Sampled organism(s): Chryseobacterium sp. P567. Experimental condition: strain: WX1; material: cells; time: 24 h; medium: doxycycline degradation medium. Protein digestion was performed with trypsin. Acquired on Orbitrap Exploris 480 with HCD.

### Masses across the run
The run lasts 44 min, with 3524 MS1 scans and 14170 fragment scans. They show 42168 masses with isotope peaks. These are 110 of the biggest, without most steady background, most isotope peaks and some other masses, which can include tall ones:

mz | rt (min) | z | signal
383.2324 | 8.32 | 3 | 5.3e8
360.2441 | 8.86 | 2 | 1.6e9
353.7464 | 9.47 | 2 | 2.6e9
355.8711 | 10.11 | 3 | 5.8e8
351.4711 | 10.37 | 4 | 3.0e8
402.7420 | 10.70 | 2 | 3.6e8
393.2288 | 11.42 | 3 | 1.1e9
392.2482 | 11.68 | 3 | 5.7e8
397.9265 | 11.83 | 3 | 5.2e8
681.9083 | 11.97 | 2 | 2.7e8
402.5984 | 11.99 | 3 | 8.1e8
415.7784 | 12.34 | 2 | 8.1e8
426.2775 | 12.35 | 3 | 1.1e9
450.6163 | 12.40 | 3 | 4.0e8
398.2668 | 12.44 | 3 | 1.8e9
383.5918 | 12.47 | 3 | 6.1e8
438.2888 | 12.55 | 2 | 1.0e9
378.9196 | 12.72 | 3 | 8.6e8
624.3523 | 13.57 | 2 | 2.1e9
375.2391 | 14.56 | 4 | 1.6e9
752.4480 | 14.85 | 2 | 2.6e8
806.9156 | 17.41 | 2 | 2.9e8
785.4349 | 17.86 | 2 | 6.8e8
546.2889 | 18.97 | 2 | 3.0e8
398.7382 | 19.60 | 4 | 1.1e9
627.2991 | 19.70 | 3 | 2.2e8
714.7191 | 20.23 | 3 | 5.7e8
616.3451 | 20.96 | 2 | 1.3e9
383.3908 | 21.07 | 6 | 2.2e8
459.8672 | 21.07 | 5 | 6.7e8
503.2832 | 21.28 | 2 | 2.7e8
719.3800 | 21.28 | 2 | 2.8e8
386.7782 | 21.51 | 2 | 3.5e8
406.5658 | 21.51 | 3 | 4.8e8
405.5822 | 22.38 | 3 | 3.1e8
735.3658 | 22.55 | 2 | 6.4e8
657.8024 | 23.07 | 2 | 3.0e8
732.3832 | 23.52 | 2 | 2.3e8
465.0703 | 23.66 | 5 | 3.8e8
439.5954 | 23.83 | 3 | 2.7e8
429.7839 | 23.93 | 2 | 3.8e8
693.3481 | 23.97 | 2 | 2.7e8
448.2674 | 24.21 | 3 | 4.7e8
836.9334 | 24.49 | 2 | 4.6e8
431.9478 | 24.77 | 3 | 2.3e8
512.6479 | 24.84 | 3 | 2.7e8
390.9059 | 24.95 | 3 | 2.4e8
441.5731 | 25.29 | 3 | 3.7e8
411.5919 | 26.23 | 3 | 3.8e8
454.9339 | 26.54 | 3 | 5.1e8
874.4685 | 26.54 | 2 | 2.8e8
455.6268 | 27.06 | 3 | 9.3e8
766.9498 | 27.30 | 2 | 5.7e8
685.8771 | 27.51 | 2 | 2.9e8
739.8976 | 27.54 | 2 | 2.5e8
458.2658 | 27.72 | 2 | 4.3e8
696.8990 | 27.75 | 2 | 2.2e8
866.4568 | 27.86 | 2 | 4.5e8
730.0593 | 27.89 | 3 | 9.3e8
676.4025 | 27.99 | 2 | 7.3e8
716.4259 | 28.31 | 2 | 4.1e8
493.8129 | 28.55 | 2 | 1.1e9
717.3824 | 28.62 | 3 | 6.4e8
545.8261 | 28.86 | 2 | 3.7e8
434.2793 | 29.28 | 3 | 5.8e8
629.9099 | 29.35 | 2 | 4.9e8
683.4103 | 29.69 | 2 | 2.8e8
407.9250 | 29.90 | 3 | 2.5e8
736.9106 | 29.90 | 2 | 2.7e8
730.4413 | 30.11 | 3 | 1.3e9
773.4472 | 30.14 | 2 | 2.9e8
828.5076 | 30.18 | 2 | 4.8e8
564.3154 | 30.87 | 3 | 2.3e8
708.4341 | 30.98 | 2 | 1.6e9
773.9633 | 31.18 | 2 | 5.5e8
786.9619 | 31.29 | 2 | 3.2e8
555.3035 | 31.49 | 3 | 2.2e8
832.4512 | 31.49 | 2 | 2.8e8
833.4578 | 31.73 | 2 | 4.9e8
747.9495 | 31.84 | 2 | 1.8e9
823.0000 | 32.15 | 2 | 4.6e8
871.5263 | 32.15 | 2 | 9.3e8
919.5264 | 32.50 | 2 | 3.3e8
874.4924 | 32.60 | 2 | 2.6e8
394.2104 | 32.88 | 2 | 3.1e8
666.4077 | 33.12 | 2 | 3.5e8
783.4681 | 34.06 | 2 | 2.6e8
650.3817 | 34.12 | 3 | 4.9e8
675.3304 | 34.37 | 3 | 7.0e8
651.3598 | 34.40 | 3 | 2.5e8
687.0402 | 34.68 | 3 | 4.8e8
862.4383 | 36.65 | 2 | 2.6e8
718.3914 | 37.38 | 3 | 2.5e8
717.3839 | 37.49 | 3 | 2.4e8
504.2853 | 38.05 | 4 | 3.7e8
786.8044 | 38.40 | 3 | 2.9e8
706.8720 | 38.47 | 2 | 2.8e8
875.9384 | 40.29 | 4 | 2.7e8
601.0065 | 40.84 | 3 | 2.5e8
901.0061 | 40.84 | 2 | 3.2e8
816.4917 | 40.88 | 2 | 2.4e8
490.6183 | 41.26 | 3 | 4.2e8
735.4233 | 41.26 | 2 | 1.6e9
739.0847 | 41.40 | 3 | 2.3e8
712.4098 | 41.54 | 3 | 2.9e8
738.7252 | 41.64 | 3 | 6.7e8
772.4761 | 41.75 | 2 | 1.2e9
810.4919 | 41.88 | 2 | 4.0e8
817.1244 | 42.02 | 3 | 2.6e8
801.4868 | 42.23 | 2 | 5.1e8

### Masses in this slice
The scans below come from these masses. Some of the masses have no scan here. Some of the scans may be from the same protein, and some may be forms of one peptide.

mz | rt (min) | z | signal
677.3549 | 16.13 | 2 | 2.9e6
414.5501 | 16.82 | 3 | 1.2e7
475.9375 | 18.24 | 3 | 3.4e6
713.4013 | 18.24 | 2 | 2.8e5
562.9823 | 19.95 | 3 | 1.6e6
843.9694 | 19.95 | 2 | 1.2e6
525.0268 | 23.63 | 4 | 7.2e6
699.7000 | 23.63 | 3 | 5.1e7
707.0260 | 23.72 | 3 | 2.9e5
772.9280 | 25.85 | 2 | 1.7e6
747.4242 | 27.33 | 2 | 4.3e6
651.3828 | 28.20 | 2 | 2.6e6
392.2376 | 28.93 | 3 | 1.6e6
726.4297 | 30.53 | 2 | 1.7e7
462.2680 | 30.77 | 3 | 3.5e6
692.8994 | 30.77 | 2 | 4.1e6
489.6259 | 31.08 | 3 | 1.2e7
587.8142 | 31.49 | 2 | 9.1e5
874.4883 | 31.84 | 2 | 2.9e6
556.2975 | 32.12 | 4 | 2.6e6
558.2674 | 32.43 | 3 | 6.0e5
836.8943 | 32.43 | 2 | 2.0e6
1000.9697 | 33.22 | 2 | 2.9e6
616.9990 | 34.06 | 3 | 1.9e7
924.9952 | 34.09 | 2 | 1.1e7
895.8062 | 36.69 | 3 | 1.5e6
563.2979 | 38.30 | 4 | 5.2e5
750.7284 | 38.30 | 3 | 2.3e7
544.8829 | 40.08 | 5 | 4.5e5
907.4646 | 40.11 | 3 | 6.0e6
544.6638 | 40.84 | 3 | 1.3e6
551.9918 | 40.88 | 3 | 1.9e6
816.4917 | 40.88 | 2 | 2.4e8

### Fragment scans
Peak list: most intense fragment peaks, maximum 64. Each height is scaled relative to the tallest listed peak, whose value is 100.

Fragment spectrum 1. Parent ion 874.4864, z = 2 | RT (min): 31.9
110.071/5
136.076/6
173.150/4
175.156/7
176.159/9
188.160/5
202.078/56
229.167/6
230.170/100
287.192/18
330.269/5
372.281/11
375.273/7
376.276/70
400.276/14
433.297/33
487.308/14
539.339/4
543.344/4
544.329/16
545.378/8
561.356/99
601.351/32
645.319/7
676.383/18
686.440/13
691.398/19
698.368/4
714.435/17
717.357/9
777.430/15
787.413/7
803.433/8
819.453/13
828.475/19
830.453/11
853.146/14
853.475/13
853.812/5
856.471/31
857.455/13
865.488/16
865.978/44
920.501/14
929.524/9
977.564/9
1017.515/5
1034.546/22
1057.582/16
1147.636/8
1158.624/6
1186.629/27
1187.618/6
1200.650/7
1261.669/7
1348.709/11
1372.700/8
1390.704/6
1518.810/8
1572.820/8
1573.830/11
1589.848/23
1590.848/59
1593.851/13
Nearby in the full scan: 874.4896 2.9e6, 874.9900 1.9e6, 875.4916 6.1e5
Peptide matches: {"[TMT6plex]-GLSNINTQEWK[TMT6plex]": 0.99}
Annotation:
ion	m/z
cleaved tag	230.170
b(1)	287.192
a(2)	372.281
y(1)	376.276
b(2)	400.276
b(3)	487.308
b(4)	601.351
a(5)	686.440
y(3)	691.398
b(5)	714.435
y(4)	819.453
b(6)	828.475
parent-18^2	865.488
parent-17^2	865.978
y(5)	920.501
b(7)	929.524
y(6)-17	1017.515
y(6)	1034.546
b(8)	1057.582
y(7)	1147.636
a(9)	1158.624
b(9)	1186.629
y(8)	1261.669
y(9)	1348.709
b(10)	1372.700

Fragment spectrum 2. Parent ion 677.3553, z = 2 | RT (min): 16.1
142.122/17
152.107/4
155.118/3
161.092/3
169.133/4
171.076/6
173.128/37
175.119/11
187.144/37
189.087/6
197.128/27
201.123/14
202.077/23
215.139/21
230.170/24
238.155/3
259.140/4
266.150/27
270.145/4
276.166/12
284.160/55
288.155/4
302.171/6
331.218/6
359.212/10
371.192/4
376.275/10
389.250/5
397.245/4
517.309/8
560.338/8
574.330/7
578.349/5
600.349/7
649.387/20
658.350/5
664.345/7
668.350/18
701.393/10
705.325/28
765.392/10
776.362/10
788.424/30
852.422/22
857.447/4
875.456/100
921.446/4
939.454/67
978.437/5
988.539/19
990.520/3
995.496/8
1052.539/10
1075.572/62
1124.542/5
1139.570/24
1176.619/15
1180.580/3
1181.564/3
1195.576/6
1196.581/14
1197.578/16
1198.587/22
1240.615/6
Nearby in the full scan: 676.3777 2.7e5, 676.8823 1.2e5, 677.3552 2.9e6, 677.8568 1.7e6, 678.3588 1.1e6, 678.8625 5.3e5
Peptide matches: {"[TMT6plex]-ESGSDAW[Oxidation]K[TMT6plex]": 0.40}
Annotation:
ion	m/z
cleaved tag	230.170
a(1)	331.218
b(1)	359.212
y(1)	376.275
y(2)-18	560.338
y(2)	578.349
y(3)	649.387
parent-18^2	668.350
b(5)	705.325
b(6)	776.362
b(7)	978.437
y(7)	995.496

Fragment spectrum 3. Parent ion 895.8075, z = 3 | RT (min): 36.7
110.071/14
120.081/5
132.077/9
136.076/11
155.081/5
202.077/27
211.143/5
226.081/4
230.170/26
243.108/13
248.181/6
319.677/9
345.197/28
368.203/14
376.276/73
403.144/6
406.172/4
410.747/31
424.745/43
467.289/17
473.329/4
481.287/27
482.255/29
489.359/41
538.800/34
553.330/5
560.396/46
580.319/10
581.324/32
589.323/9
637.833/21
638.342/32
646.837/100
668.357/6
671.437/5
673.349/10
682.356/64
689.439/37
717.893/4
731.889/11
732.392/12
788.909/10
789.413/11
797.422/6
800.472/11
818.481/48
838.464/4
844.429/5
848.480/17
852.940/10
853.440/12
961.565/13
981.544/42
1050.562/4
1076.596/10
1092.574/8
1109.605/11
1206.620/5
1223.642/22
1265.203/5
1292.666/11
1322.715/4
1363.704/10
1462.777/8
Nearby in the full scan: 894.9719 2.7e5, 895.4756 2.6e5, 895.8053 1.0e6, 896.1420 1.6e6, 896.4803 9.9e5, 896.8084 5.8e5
Peptide matches: {"[TMT6plex]-N[Deamidated]HVGPLIDTDAVNQYEEAIK[TMT6plex]": 0.99}
Annotation:
ion	m/z
H immonium	110.071
Y immonium	136.076
int. GP	155.081
int. PL	211.143
cleaved tag	230.170
int. NQ	243.108
b(4)^2	319.677
b(1)	345.197
b(5)^2	368.203
y(1)	376.276
int. DTDA	403.144
int. NQY	406.172
b(6)^2	424.745
b(7)^2	481.287
b(2)	482.255
y(2)	489.359
b(8)^2	538.800
a(3)	553.330
y(3)	560.396
b(9)-18^2	580.319
b(3)	581.324
b(9)^2	589.323
b(10)-18^2	637.833
b(4)	638.342
b(10)^2	646.837
b(11)-18^2	673.349
b(11)^2	682.356
y(4)	689.439
b(12)^2	731.889
b(12)^2 isotope	732.392
b(13)^2	788.909
b(13)^2 isotope	789.413
y(5)-18	800.472
y(5)	818.481
b(14)-17^2	844.429
b(6)	848.480
b(14)^2	852.940
b(14)^2 isotope	853.440
b(7)	961.565
y(6)	981.544
b(8)	1076.596
y(7)-17	1092.574
y(7)	1109.605
y(8)-17	1206.620
y(8)	1223.642
b(10)	1292.666
y(9)	1322.715
b(11)	1363.704
b(12)	1462.777

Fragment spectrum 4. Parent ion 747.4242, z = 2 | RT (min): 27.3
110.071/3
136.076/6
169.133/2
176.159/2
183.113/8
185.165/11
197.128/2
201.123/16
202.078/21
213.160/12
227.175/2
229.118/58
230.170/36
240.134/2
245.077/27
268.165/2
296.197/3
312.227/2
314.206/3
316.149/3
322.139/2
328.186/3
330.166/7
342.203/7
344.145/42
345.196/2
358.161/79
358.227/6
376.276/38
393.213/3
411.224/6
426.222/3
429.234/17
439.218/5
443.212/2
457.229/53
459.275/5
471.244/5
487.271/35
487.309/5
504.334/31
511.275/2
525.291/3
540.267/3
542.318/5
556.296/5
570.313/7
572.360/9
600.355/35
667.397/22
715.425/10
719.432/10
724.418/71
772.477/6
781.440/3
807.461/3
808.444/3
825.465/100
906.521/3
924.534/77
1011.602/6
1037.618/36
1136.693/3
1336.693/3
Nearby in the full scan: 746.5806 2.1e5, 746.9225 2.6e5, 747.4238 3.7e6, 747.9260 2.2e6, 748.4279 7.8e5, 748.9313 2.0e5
Peptide matches: {"IDEVIVTGYQK[TMT6plex]": 0.99}
Annotation:
ion	m/z
Y immonium	136.076
int. VI-28	185.165
a(2)	201.123
int. VI	213.160
b(2)	229.118
cleaved tag	230.170
int. DE	245.077
int. IVT-18	296.197
int. VIV	312.227
int. IVT	314.206
int. TGY	322.139
a(3)	330.166
int. EVI	342.203
int. DEV	344.145
b(3)	358.161
y(1)	376.276
a(4)	429.234
b(4)-18	439.218
b(4)	457.229
y(2)-17	487.309
y(2)	504.334
a(5)	542.318
b(5)	570.313
y(3)	667.397
y(4)	724.418
y(5)-18	807.461
y(5)-17	808.444
y(5)	825.465
y(6)-18	906.521
y(6)	924.534
y(7)	1037.618
y(8)	1136.693

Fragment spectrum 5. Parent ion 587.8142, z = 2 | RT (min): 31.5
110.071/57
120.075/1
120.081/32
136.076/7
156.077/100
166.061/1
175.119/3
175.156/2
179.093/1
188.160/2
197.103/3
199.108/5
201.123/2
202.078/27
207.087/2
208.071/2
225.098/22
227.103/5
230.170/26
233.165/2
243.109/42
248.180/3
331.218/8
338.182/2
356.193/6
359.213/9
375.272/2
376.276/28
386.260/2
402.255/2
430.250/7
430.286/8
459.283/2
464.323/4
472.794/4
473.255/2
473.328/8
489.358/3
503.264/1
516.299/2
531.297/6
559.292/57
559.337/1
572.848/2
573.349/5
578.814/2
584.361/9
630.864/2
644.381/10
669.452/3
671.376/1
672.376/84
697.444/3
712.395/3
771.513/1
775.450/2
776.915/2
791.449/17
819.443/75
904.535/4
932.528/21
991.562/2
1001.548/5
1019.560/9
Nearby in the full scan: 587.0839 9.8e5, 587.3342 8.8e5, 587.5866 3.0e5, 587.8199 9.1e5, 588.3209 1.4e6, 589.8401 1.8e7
Peptide matches: {"[TMT6plex]-EAELFLSH": 0.90}
Annotation:
ion	m/z
H immonium	110.071
F immonium	120.081
y(1)	156.077
int. LS	201.123
y(2)-18	225.098
cleaved tag	230.170
y(2)	243.109
a(1)	331.218
y(3)-18	338.182
y(3)	356.193
b(1)	359.213
a(2)	402.255
b(2)	430.250
y(4)	503.264
a(3)	531.297
b(3)	559.292
parent-18^2	578.814
a(4)	644.381
b(4)	672.376
a(5)	791.449
b(5)	819.443
a(6)	904.535
b(6)	932.528
a(7)	991.562
b(7)-18	1001.548
b(7)	1019.560

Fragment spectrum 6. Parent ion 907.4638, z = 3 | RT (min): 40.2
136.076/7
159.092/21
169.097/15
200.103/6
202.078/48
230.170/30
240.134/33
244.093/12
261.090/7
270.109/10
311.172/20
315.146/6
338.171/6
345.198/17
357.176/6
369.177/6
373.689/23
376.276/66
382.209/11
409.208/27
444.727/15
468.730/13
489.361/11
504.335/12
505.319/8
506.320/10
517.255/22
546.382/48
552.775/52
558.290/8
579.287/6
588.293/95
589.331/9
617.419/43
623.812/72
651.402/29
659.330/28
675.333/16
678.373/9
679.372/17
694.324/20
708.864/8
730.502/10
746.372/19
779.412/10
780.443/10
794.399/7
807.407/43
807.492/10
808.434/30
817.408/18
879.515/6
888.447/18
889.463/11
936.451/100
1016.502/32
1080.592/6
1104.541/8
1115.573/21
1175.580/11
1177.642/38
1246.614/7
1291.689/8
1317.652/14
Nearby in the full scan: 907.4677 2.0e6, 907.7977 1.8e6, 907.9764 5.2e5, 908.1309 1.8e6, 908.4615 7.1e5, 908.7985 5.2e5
Peptide matches: {"[TMT6plex]-N[Deamidated]MAQAAAQVWQNPGDTGVFQK[TMT6plex]": 0.98}
Annotation:
ion	m/z
W immonium	159.092
cleaved tag	230.170
int. PGD	270.109
b(1)	345.198
y(1)	376.276
y(2)	504.335
y(9)^2	589.331
y(3)	651.402
b(4)	675.333
b(5)	746.372
y(5)	807.492
b(6)	817.408
b(7)	888.447
b(8)	1016.502
y(8)	1080.592
b(9)	1115.573
y(9)	1177.642
y(10)	1291.689

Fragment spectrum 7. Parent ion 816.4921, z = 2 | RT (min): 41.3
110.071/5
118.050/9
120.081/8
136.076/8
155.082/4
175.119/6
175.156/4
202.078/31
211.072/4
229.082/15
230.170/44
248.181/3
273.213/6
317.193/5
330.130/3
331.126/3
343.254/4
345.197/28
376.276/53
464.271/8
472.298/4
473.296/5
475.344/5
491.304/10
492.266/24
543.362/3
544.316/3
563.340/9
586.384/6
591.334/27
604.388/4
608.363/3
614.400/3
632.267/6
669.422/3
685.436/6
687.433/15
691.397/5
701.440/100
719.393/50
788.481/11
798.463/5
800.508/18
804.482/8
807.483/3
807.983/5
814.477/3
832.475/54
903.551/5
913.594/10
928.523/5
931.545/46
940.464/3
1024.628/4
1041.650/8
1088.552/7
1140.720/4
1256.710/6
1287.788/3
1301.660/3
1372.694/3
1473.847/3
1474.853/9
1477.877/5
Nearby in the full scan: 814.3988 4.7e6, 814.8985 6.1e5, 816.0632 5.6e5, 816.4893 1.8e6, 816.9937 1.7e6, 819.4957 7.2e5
Peptide matches: {"[TMT6plex]-DFVQLVPLDK[TMT6plex]": 0.99}
Annotation:
ion	m/z
F immonium	120.081
cleaved tag	230.170
b(1)	345.197
y(1)	376.276
a(2)	464.271
y(2)-18	473.296
y(2)	491.304
b(2)	492.266
a(3)	563.340
b(3)	591.334
y(3)	604.388
a(4)	691.397
y(4)	701.440
b(4)	719.393
y(5)	800.508
a(5)	804.482
parent-18^2	807.483
parent-17^2	807.983
b(5)	832.475
a(6)	903.551
y(6)	913.594
b(6)	931.545
y(7)-17	1024.628
y(7)	1041.650
y(8)	1140.720
b(9)	1256.710
y(9)	1287.788

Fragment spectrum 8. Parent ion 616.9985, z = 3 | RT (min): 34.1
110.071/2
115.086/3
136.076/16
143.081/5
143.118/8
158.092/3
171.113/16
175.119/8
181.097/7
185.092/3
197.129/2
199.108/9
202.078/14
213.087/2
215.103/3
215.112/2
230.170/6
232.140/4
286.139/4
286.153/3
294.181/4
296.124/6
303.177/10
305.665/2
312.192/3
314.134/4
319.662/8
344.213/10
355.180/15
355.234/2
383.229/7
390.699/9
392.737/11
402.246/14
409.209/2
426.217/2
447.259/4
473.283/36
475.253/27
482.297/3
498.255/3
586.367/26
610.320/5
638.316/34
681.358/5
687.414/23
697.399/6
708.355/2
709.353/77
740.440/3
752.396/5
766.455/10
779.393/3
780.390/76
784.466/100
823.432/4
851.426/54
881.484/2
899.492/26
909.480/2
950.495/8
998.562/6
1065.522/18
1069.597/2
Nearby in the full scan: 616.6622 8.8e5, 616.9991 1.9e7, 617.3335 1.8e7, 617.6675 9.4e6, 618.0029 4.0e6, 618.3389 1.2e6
Peptide matches: {"[TMT6plex]-NMYAAAVDPTLAVAGR": 0.99}
Annotation:
ion	m/z
int. AA-28	115.086
Y immonium	136.076
int. AA	143.081
int. AV-28	143.118
y(1)-17	158.092
int. AV	171.113
y(1)	175.119
int. PT-18	181.097
int. DP-28	185.092
int. PT	199.108
int. DP	213.087
int. VD	215.103
y(2)-17	215.112
cleaved tag	230.170
y(2)	232.140
int. AVD	286.139
y(3)-17	286.153
int. PTL-18	294.181
int. DPT-18	296.124
y(3)	303.177
int. PTL	312.192
int. DPT	314.134
b(1)	344.213
int. LAVA	355.234
int. PTLA	383.229
y(8)^2	392.737
y(4)	402.246
a(2)	447.259
y(5)	473.283
b(2)	475.253
int. PTLAV	482.297
y(6)	586.367
a(3)	610.320
b(3)	638.316
a(4)	681.358
y(7)	687.414
b(4)	709.353
a(5)	752.396
y(8)-18	766.455
b(5)	780.390
y(8)	784.466
a(6)	823.432
b(6)	851.426
y(9)-18	881.484
y(9)	899.492
b(7)	950.495
y(10)	998.562
b(8)	1065.522
y(11)	1069.597

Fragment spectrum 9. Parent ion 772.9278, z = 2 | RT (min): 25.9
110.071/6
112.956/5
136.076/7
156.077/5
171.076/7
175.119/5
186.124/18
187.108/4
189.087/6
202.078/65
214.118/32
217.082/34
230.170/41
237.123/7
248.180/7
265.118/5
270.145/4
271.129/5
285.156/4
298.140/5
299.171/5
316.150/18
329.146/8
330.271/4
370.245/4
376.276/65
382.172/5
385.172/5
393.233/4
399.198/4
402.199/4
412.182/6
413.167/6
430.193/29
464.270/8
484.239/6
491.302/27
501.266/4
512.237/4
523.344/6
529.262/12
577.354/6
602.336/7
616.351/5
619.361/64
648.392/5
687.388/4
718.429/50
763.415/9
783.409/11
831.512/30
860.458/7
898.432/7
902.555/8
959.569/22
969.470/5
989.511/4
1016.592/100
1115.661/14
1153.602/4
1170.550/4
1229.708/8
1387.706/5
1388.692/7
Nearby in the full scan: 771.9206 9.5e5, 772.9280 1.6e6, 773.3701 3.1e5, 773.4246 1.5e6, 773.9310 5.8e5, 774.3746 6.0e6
Peptide matches: {"TDVNVGGALVQDK[TMT6plex]": 0.99}
Annotation:
ion	m/z
int. VN-28	186.124
a(2)	189.087
int. VN	214.118
b(2)	217.082
cleaved tag	230.170
int. VGGA	285.156
b(3)-18	298.140
int. GGAL	299.171
b(3)	316.150
int. DVN	329.146
y(1)	376.276
a(4)	402.199
b(4)-18	412.182
b(4)-17	413.167
b(4)	430.193
y(2)	491.302
a(5)	501.266
b(5)-17	512.237
b(5)	529.262
y(3)-17	602.336
y(3)	619.361
y(4)	718.429
y(5)	831.512
y(6)	902.555
y(7)	959.569
y(8)	1016.592
y(9)	1115.661
y(10)	1229.708

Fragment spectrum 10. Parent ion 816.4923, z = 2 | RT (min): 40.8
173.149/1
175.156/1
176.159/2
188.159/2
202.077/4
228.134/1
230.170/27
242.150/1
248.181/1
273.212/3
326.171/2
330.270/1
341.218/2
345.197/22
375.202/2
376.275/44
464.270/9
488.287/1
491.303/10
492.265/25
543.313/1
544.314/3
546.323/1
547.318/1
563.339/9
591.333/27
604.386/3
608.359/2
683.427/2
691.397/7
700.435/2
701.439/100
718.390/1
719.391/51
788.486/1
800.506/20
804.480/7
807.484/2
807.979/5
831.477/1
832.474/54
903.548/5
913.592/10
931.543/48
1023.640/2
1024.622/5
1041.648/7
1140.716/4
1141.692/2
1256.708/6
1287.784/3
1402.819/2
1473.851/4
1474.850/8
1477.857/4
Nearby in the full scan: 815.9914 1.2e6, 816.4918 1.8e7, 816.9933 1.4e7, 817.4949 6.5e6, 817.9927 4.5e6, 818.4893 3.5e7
Same precursor as scan 7. Shared peaks include that scan's y(2), y(3), y(4), y(5), y(6), y(7), y(8) and y(9).
Peptide matches: {"[TMT6plex]-DFVQLVPLDK[TMT6plex]": 0.99}
Annotation:
ion	m/z
int. VQ	228.134
cleaved tag	230.170
int. QL	242.150
int. PLD	326.171
int. VQL	341.218
b(1)	345.197
int. FVQ	375.202
y(1)	376.275
a(2)	464.270
int. FVQL	488.287
y(2)	491.303
b(2)	492.265
a(3)	563.339
b(3)	591.333
y(3)	604.386
y(4)-18	683.427
a(4)	691.397
y(4)	701.439
b(4)	719.391
y(5)	800.506
a(5)	804.480
parent-18^2	807.484
parent-17^2	807.979
b(5)	832.474
a(6)	903.548
y(6)	913.592
b(6)	931.543
y(7)-18	1023.640
y(7)-17	1024.622
y(7)	1041.648
y(8)	1140.716
b(9)	1256.708
y(9)	1287.784

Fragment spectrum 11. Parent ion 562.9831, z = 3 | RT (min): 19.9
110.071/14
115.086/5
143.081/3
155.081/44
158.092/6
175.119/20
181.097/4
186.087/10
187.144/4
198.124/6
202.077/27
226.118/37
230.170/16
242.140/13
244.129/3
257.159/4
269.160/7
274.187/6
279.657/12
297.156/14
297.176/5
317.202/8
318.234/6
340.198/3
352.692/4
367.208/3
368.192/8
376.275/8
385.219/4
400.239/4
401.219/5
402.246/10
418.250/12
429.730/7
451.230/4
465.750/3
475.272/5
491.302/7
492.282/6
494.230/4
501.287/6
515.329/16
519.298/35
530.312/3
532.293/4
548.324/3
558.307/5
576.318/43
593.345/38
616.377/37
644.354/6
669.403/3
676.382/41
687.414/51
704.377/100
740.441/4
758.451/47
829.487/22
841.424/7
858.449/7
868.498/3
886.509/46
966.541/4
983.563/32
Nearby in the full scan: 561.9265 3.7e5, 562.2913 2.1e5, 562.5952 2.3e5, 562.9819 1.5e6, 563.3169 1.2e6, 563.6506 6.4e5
Peptide matches: {"[TMT6plex]-STTGQPGAAATIQVR": 0.99}
Annotation:
ion	m/z
int. AA-28	115.086
int. AA	143.081
int. PG	155.081
y(1)-17	158.092
y(1)	175.119
int. GQ	186.087
int. QP-28	198.124
int. QP	226.118
cleaved tag	230.170
int. AAT	244.129
y(2)-17	257.159
y(2)	274.187
int. PGAA	297.156
b(1)	317.202
int. PGAAA	368.192
y(3)-17	385.219
b(2)-18	400.239
y(3)	402.246
b(2)	418.250
a(3)	491.302
y(10)^2	492.282
b(3)-18	501.287
y(4)	515.329
b(3)	519.298
a(4)	548.324
b(4)-18	558.307
b(4)	576.318
y(5)	616.377
y(6)-18	669.403
a(5)	676.382
y(6)	687.414
b(5)	704.377
y(7)-18	740.441
y(7)	758.451
y(8)	829.487
b(7)-17	841.424
b(7)	858.449
y(9)-18	868.498
y(9)	886.509
y(10)-17	966.541
y(10)	983.563

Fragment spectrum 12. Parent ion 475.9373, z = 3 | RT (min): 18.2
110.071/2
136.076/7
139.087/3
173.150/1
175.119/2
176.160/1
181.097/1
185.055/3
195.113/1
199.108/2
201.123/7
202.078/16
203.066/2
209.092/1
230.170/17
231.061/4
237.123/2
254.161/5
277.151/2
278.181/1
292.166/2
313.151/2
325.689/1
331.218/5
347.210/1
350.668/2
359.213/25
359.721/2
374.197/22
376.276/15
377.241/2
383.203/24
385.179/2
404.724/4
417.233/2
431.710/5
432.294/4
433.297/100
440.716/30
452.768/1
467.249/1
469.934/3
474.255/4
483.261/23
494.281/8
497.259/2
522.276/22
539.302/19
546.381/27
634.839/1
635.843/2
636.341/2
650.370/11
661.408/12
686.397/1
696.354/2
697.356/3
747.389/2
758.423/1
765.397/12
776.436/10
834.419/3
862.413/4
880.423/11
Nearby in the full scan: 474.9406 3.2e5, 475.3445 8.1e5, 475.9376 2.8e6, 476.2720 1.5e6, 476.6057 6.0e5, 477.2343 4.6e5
Peptide matches: {"EYK[TMT6plex]DDLGK[TMT6plex]": 0.98}
Annotation:
ion	m/z
Y immonium	136.076
int. DD-28	203.066
cleaved tag	230.170
int. DD	231.061
b(3)^2	325.689
b(4)-18^2	374.197
y(1)	376.276
b(4)^2	383.203
b(5)-18^2	431.710
y(2)	433.297
b(5)^2	440.716
parent-18^3	469.934
b(6)^2	497.259
y(3)	546.381
b(3)	650.370
y(4)	661.408
b(4)-18	747.389
y(5)-18	758.423
b(4)	765.397
y(5)	776.436
b(5)-18	862.413
b(5)	880.423

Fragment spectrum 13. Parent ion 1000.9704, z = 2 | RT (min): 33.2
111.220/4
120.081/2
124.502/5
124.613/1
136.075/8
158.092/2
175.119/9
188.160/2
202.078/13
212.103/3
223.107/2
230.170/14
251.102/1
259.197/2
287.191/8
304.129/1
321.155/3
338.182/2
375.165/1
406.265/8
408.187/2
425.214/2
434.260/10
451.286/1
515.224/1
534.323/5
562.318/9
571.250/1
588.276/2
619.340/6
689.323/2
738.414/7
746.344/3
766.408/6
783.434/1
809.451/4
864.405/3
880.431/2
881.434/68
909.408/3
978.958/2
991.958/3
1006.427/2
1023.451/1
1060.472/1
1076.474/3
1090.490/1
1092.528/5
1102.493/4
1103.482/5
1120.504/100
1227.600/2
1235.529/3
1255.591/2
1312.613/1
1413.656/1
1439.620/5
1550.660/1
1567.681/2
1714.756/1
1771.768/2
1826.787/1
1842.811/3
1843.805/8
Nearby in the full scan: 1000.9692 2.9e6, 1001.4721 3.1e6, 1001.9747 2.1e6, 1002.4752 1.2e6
Peptide matches: {"[TMT6plex]-GFQGFDPNYGTYSYR": 0.99}
Annotation:
ion	m/z
F immonium	120.081
Y immonium	136.075
y(1)-17	158.092
y(1)	175.119
int. PN	212.103
int. YS-28	223.107
cleaved tag	230.170
int. YS	251.102
a(1)	259.197
b(1)	287.191
y(2)-17	321.155
y(2)	338.182
int. PNY	375.165
a(2)	406.265
y(3)-17	408.187
y(3)	425.214
b(2)	434.260
a(3)	534.323
b(3)	562.318
y(4)-17	571.250
y(4)	588.276
b(4)	619.340
y(5)	689.323
a(5)	738.414
y(6)	746.344
b(5)	766.408
b(6)-17	864.405
b(6)	881.434
y(7)	909.408
parent-18^2	991.958
y(8)-17	1006.427
y(8)	1023.451
b(8)	1092.528
y(9)-18	1102.493
y(9)-17	1103.482
y(9)	1120.504
a(9)	1227.600
y(10)	1235.529
b(9)	1255.591
b(10)	1312.613
b(11)	1413.656
y(12)	1439.620
y(13)-17	1550.660
y(13)	1567.681
y(14)	1714.756

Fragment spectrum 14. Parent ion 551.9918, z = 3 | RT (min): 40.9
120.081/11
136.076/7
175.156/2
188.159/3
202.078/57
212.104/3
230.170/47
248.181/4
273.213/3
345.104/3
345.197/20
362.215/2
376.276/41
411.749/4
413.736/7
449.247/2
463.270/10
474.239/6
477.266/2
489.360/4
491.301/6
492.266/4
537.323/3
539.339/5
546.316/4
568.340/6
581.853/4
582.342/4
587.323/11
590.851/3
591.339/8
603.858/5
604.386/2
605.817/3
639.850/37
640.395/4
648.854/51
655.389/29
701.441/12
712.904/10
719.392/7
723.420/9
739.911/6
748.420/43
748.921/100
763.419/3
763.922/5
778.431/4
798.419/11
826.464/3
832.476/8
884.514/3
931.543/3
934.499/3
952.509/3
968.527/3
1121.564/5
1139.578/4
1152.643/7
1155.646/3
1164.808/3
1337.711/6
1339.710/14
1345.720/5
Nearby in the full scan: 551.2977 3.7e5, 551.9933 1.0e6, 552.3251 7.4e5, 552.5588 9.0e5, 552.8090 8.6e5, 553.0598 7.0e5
Peptide matches: not identified

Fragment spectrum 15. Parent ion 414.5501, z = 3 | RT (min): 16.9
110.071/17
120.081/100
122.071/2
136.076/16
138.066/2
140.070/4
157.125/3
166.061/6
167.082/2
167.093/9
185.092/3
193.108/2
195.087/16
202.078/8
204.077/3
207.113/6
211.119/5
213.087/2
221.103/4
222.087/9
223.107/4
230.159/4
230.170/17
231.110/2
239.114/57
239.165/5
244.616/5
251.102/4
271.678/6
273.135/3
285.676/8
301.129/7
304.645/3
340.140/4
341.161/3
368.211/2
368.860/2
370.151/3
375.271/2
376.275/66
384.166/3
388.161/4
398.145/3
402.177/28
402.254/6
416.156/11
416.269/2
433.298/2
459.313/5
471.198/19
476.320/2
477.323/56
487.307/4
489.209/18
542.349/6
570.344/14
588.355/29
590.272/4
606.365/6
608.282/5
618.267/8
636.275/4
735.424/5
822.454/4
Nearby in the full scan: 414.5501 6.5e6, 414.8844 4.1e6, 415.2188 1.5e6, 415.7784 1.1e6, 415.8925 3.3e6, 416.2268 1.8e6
Peptide matches: {"THYSFETK[TMT6plex]": 0.99}
Annotation:
ion	m/z
H immonium	110.071
F immonium	120.081
Y immonium	136.076
a(2)	211.119
b(2)-18	221.103
int. YS-28	223.107
y(2)-18^2	230.159
cleaved tag	230.170
b(2)	239.114
y(2)^2	239.165
int. YS	251.102
int. HY-28	273.135
int. HY	301.129
int. HYS-18	370.151
y(1)	376.275
b(3)-18	384.166
int. HYS	388.161
b(3)	402.177
y(2)-18	459.313
b(4)-18	471.198
y(2)	477.323
b(4)	489.209
y(3)-18	588.355
y(3)	606.365
a(5)	608.282
b(5)-18	618.267
b(5)	636.275
y(4)-18	735.424
y(5)-18	822.454

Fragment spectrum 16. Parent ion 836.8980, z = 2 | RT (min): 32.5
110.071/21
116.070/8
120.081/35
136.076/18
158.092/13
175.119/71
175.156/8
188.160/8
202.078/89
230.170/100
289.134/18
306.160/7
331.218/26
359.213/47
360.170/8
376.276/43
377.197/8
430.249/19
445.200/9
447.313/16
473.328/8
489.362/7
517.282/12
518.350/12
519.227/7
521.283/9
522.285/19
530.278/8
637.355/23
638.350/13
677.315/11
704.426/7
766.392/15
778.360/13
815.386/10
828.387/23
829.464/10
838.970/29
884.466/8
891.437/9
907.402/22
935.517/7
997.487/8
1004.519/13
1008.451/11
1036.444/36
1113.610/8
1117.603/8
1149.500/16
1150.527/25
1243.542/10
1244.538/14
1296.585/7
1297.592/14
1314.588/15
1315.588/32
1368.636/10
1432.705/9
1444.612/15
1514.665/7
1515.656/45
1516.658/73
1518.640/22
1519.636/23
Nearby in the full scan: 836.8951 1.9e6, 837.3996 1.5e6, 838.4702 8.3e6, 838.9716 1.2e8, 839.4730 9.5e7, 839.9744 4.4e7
Peptide matches: {"[TMT6plex]-EASC[Carbamidomethyl]TEELFAMR": 0.99}
Annotation:
ion	m/z
F immonium	120.081
y(1)-17	158.092
y(1)	175.119
cleaved tag	230.170
y(2)-17	289.134
y(2)	306.160
a(1)	331.218
b(1)	359.213
y(3)-17	360.170
y(3)	377.197
b(2)	430.249
b(3)	517.282
y(5)	637.355
b(4)	677.315
y(6)	766.392
b(5)	778.360
parent-17^2	828.387
b(6)	907.402
a(7)	1008.451
b(7)	1036.444
y(10)	1243.542
y(10) isotope	1244.538
y(11)	1314.588

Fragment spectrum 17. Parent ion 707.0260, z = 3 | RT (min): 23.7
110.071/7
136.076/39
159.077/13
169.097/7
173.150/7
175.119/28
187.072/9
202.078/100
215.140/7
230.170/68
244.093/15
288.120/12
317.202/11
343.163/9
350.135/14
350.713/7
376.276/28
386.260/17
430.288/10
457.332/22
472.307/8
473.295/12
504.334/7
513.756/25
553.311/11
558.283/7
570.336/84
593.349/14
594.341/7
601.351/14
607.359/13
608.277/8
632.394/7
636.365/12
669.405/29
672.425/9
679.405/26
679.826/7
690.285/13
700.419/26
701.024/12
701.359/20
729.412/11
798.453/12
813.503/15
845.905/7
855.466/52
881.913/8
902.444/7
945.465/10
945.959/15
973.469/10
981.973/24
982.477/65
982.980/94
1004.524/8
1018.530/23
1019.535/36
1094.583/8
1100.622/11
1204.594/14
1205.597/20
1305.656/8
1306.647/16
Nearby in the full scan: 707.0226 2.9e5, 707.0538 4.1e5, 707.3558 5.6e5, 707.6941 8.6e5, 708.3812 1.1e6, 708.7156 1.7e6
Peptide matches: {"[TMT6plex]-SLYVSQADNEEQQK[TMT6plex], carrying a sodium ion in place of a proton (+21.982 Da) at an undetermined site": 0.40}
Annotation:
ion	m/z
Y immonium	136.076
cleaved tag	230.170
b(1)	317.202
y(1)	376.276
b(2)	430.288
y(2)	504.334
y(6)^2	513.756
b(3)	593.349
y(3)	632.394
parent-18^3	701.024
parent-17^3	701.359

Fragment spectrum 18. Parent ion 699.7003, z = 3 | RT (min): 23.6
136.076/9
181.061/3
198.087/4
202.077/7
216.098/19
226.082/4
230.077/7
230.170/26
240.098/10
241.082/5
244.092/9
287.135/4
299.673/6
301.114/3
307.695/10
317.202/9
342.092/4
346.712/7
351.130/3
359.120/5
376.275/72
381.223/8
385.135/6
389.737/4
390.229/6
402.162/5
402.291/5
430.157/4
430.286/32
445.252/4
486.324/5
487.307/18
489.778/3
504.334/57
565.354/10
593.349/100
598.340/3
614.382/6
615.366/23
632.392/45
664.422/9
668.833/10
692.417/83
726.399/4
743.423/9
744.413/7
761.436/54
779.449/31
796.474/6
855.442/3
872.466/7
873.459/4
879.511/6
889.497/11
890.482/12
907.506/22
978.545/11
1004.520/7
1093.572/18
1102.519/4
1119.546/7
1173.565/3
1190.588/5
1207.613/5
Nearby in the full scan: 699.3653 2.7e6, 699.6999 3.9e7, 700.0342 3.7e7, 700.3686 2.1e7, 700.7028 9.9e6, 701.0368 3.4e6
Peptide matches: {"[TMT6plex]-SLYVSQADNEEQQK[TMT6plex]": 0.99}
Annotation:
ion	m/z
Y immonium	136.076
int. SQ-18	198.087
int. SQ	216.098
int. NE-18	226.082
int. DN	230.077
cleaved tag	230.170
int. NE	244.092
int. SQA	287.135
int. ADN	301.114
b(1)	317.202
int. DNE	359.120
y(1)	376.275
y(4)^2	381.223
int. SQAD	402.162
a(2)	402.291
int. ADNE	430.157
b(2)	430.286
y(2)-18	486.324
y(2)-17	487.307
y(2)	504.334
a(3)	565.354
b(3)	593.349
y(3)-18	614.382
y(3)-17	615.366
y(3)	632.392
a(4)	664.422
b(4)	692.417
y(4)-18	743.423
y(4)-17	744.413
y(4)	761.436
b(5)	779.449
y(5)-18	872.466
y(5)-17	873.459
a(6)	879.511
b(6)-18	889.497
y(5)	890.482
b(6)	907.506
b(7)	978.545
y(6)	1004.520
b(8)	1093.572
y(7)-17	1102.519
y(7)	1119.546
y(8)-17	1173.565
y(8)	1190.588
b(9)	1207.613

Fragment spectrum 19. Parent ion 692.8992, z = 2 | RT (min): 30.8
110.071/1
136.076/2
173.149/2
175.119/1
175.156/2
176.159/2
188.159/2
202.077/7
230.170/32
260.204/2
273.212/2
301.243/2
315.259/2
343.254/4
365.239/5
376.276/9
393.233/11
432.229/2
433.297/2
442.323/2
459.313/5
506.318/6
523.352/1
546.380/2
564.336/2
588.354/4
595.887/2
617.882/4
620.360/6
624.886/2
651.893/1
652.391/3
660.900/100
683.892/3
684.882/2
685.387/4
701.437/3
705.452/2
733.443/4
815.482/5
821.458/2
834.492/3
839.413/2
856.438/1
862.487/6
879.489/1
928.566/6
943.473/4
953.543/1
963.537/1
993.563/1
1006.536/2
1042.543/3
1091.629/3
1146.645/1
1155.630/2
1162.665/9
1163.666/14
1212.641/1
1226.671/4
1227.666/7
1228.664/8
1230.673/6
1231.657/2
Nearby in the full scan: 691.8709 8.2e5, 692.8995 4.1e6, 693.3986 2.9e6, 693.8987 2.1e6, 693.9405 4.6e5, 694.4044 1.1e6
Peptide matches: {"[TMT6plex]-LVSYEMGK[TMT6plex]": 0.90}
Annotation:
ion	m/z
Y immonium	136.076
cleaved tag	230.170
a(1)	315.259
b(1)	343.254
y(1)	376.276
y(2)	433.297
b(2)	442.323
y(3)	564.336
parent-18^2	683.892
b(5)	821.458
y(5)-17	839.413
y(5)	856.438
y(6)	943.473
y(7)	1042.543

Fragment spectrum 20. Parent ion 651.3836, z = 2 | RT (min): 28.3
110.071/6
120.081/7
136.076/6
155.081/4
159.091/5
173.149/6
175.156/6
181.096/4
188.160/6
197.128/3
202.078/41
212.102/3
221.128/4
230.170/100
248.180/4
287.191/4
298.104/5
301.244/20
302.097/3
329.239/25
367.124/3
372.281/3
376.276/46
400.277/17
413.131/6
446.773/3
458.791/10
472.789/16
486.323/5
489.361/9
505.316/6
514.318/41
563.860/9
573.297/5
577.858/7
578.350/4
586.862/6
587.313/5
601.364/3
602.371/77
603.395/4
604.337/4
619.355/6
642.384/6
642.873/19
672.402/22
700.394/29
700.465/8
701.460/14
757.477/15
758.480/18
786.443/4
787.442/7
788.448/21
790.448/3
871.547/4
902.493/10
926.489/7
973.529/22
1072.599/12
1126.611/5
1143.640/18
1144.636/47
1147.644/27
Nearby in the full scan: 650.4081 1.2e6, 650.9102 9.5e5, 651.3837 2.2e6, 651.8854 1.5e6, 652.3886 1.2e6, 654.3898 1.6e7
Peptide matches: {"[TMT6plex]-VANWPEK[TMT6plex]": 0.99}
Annotation:
ion	m/z
W immonium	159.091
cleaved tag	230.170
a(1)	301.244
b(1)	329.239
a(2)	372.281
y(1)	376.276
b(2)	400.277
a(3)	486.323
y(2)	505.316
b(3)	514.318
y(3)	602.371
parent-18^2	642.384
parent-17^2	642.873
a(4)	672.402
b(4)	700.394
y(4)	788.448
y(5)	902.493
b(6)	926.489
y(6)	973.529

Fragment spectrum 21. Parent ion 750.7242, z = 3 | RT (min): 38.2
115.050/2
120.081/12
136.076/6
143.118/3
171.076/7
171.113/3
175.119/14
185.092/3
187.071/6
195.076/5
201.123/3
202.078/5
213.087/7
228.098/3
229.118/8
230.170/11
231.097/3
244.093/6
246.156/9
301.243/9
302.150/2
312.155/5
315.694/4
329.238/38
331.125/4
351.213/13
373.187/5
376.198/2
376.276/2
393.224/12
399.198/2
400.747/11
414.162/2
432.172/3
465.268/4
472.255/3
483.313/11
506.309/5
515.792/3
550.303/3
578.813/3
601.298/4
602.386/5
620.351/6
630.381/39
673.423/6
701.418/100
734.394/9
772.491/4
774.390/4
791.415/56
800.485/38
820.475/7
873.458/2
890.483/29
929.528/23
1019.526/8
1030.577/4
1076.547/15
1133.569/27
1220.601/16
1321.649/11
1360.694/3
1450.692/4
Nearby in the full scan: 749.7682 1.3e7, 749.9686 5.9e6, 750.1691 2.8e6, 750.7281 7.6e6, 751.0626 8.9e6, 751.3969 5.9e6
Peptide matches: {"[TMT6plex]-VPGFAVETSGGEVGNNLFAR": 0.90}
Annotation:
ion	m/z
int. GG	115.050
F immonium	120.081
int. AV-28	143.118
int. AV	171.113
y(1)	175.119
int. GE	187.071
int. VE-28	201.123
int. ET-18	213.087
int. VE	229.118
cleaved tag	230.170
int. ET	231.097
int. GGE	244.093
y(2)	246.156
a(1)	301.243
int. PGF	302.150
b(1)	329.238
int. SGGE	331.125
int. PGFA	373.187
y(3)-17	376.198
y(3)	393.224
int. GNNL	399.198
int. PGFAV	472.255
b(3)	483.313
y(4)	506.309
int. PGFAVE	601.298
a(4)	602.386
y(5)	620.351
b(4)	630.381
a(5)	673.423
b(5)	701.418
y(6)	734.394
a(6)	772.491
y(7)-17	774.390
y(7)	791.415
b(6)	800.485
y(8)-17	873.458
y(8)	890.483
b(7)	929.528
y(9)	1019.526
b(8)	1030.577
y(10)	1076.547
y(11)	1133.569
y(12)	1220.601
y(13)	1321.649
b(12)	1360.694
y(14)	1450.692

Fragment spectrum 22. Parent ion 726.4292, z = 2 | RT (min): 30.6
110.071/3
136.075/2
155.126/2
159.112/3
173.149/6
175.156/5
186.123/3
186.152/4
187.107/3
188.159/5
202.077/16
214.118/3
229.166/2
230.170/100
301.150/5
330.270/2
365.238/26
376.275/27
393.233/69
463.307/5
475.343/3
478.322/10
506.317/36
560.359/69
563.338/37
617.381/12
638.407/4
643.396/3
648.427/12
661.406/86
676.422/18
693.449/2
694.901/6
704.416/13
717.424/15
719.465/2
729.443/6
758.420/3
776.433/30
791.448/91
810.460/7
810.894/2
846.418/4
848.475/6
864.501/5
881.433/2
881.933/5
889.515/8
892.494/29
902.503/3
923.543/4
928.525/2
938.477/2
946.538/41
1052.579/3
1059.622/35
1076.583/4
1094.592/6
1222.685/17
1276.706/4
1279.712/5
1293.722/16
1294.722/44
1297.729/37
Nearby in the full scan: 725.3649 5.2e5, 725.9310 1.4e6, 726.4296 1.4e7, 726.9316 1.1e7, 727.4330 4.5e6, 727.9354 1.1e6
Peptide matches: {"[TMT6plex]-YLGIDTPSK[TMT6plex]": 0.99}
Annotation:
ion	m/z
Y immonium	136.075
cleaved tag	230.170
a(1)	365.238
y(1)	376.275
b(1)	393.233
y(2)	463.307
a(2)	478.322
b(2)	506.317
y(3)	560.359
b(3)	563.338
y(4)-18	643.396
a(4)	648.427
y(4)	661.406
b(4)	676.422
parent-18^2	717.424
y(5)-18	758.420
y(5)	776.433
b(5)	791.448
a(6)	864.501
y(6)	889.515
b(6)	892.494
y(7)-18	928.525
y(7)	946.538
y(8)	1059.622
b(8)	1076.583

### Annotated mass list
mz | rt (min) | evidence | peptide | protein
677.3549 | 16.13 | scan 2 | [TMT6plex]-ESGSDAW[Oxidation]K[TMT6plex] (only a guess) | aldehyde dehydrogenase (NAD(+)) (A0A411DTN4), if the peptide is right
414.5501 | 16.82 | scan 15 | THYSFETK[TMT6plex] | SusC/RagA family TonB-linked outer membrane protein (A0A411DJ50)
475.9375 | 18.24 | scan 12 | EYK[TMT6plex]DDLGK[TMT6plex] | aldehyde dehydrogenase (NAD(+)) (A0A411DTN4)
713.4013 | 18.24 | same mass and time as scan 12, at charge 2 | EYK[TMT6plex]DDLGK[TMT6plex] | aldehyde dehydrogenase (NAD(+)) (A0A411DTN4)
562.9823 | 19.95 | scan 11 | [TMT6plex]-STTGQPGAAATIQVR | SusC/RagA family TonB-linked outer membrane protein (A0A411DJ50)
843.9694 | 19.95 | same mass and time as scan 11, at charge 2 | [TMT6plex]-STTGQPGAAATIQVR | SusC/RagA family TonB-linked outer membrane protein (A0A411DJ50)
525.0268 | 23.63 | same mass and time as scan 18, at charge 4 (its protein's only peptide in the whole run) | [TMT6plex]-SLYVSQADNEEQQK[TMT6plex] | Alpha/beta hydrolase (A0A411DL30) (rests on one peptide)
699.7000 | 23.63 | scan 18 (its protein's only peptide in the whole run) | [TMT6plex]-SLYVSQADNEEQQK[TMT6plex] | Alpha/beta hydrolase (A0A411DL30) (rests on one peptide)
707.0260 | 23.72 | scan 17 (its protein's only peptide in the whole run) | [TMT6plex]-SLYVSQADNEEQQK[TMT6plex] plus a sodium ion in place of a proton (+21.982 Da), site not determined (only a guess) | Alpha/beta hydrolase (A0A411DL30), if the peptide is right (rests on one peptide)
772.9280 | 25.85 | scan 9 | TDVNVGGALVQDK[TMT6plex] | TonB-dependent receptor (A0A411DK81)
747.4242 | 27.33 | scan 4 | IDEVIVTGYQK[TMT6plex] | SusC/RagA family TonB-linked outer membrane protein (A0A411DJ50)
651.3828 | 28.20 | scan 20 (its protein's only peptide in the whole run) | [TMT6plex]-VANWPEK[TMT6plex] | Nitrilase family protein (A0A411DPA3) (rests on one peptide)
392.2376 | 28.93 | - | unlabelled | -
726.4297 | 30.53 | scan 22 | [TMT6plex]-YLGIDTPSK[TMT6plex] | purF
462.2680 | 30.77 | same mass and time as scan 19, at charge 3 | [TMT6plex]-LVSYEMGK[TMT6plex] | aldehyde dehydrogenase (NAD(+)) (A0A411DTN4)
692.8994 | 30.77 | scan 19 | [TMT6plex]-LVSYEMGK[TMT6plex] | aldehyde dehydrogenase (NAD(+)) (A0A411DTN4)
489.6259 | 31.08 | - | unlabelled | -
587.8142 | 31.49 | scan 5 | [TMT6plex]-EAELFLSH | aldehyde dehydrogenase (NAD(+)) (A0A411DTN4)
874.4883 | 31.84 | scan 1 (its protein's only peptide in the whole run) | [TMT6plex]-GLSNINTQEWK[TMT6plex] | TonB-dependent receptor (A0A411DMJ7) (rests on one peptide)
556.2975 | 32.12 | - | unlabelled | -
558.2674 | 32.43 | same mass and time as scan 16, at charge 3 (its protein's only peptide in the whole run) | [TMT6plex]-EASC[Carbamidomethyl]TEELFAMR | Transcriptional regulator (A0AAD1DX87) (rests on one peptide)
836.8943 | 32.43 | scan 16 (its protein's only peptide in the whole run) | [TMT6plex]-EASC[Carbamidomethyl]TEELFAMR | Transcriptional regulator (A0AAD1DX87) (rests on one peptide)
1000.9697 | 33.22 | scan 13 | [TMT6plex]-GFQGFDPNYGTYSYR | TonB-dependent receptor (A0A411DK81)
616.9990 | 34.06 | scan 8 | [TMT6plex]-NMYAAAVDPTLAVAGR | SusC/RagA family TonB-linked outer membrane protein (A0A411DJ50)
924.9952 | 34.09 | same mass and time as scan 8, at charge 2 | [TMT6plex]-NMYAAAVDPTLAVAGR | SusC/RagA family TonB-linked outer membrane protein (A0A411DJ50)
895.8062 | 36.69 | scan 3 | [TMT6plex]-N[Deamidated]HVGPLIDTDAVNQYEEAIK[TMT6plex] | aldehyde dehydrogenase (NAD(+)) (A0A411DTN4)
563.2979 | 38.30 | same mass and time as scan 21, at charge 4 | [TMT6plex]-VPGFAVETSGGEVGNNLFAR | TonB-dependent receptor (A0A411DK81)
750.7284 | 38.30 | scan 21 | [TMT6plex]-VPGFAVETSGGEVGNNLFAR | TonB-dependent receptor (A0A411DK81)
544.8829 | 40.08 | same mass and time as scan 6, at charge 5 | [TMT6plex]-N[Deamidated]MAQAAAQVWQNPGDTGVFQK[TMT6plex] | SusC/RagA family TonB-linked outer membrane protein (A0A411DJ50)
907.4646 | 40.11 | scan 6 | [TMT6plex]-N[Deamidated]MAQAAAQVWQNPGDTGVFQK[TMT6plex] | SusC/RagA family TonB-linked outer membrane protein (A0A411DJ50)
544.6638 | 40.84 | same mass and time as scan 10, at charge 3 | [TMT6plex]-DFVQLVPLDK[TMT6plex] | SusC/RagA family TonB-linked outer membrane protein (A0A411DJ50)
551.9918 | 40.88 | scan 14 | unlabelled | -
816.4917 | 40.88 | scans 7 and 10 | [TMT6plex]-DFVQLVPLDK[TMT6plex] | SusC/RagA family TonB-linked outer membrane protein (A0A411DJ50)

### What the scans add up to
- Scans 3, 5, 12 and 19: 4 peptides of aldehyde dehydrogenase (NAD(+)) (EU348_22115, A0A411DTN4, Chryseobacterium indologenes). These scans cover residues 96-111, 340-359 and 442-449 of its 516 residues. Scan 2 may belong here too.
- Scans 4, 6, 7, 8, 10, 11 and 15: 6 peptides of SusC/RagA family TonB-linked outer membrane protein (EU348_04210, A0A411DJ50, Chryseobacterium indologenes). These scans cover residues 36-46, 88-102, 171-178, 637-646 and 795-831 of its 931 residues.
- Scans 9, 13 and 21: 3 peptides of TonB-dependent receptor (EU348_06015, A0A411DK81, Chryseobacterium indologenes). These scans cover residues 79-98, 189-201 and 270-284 of its 809 residues.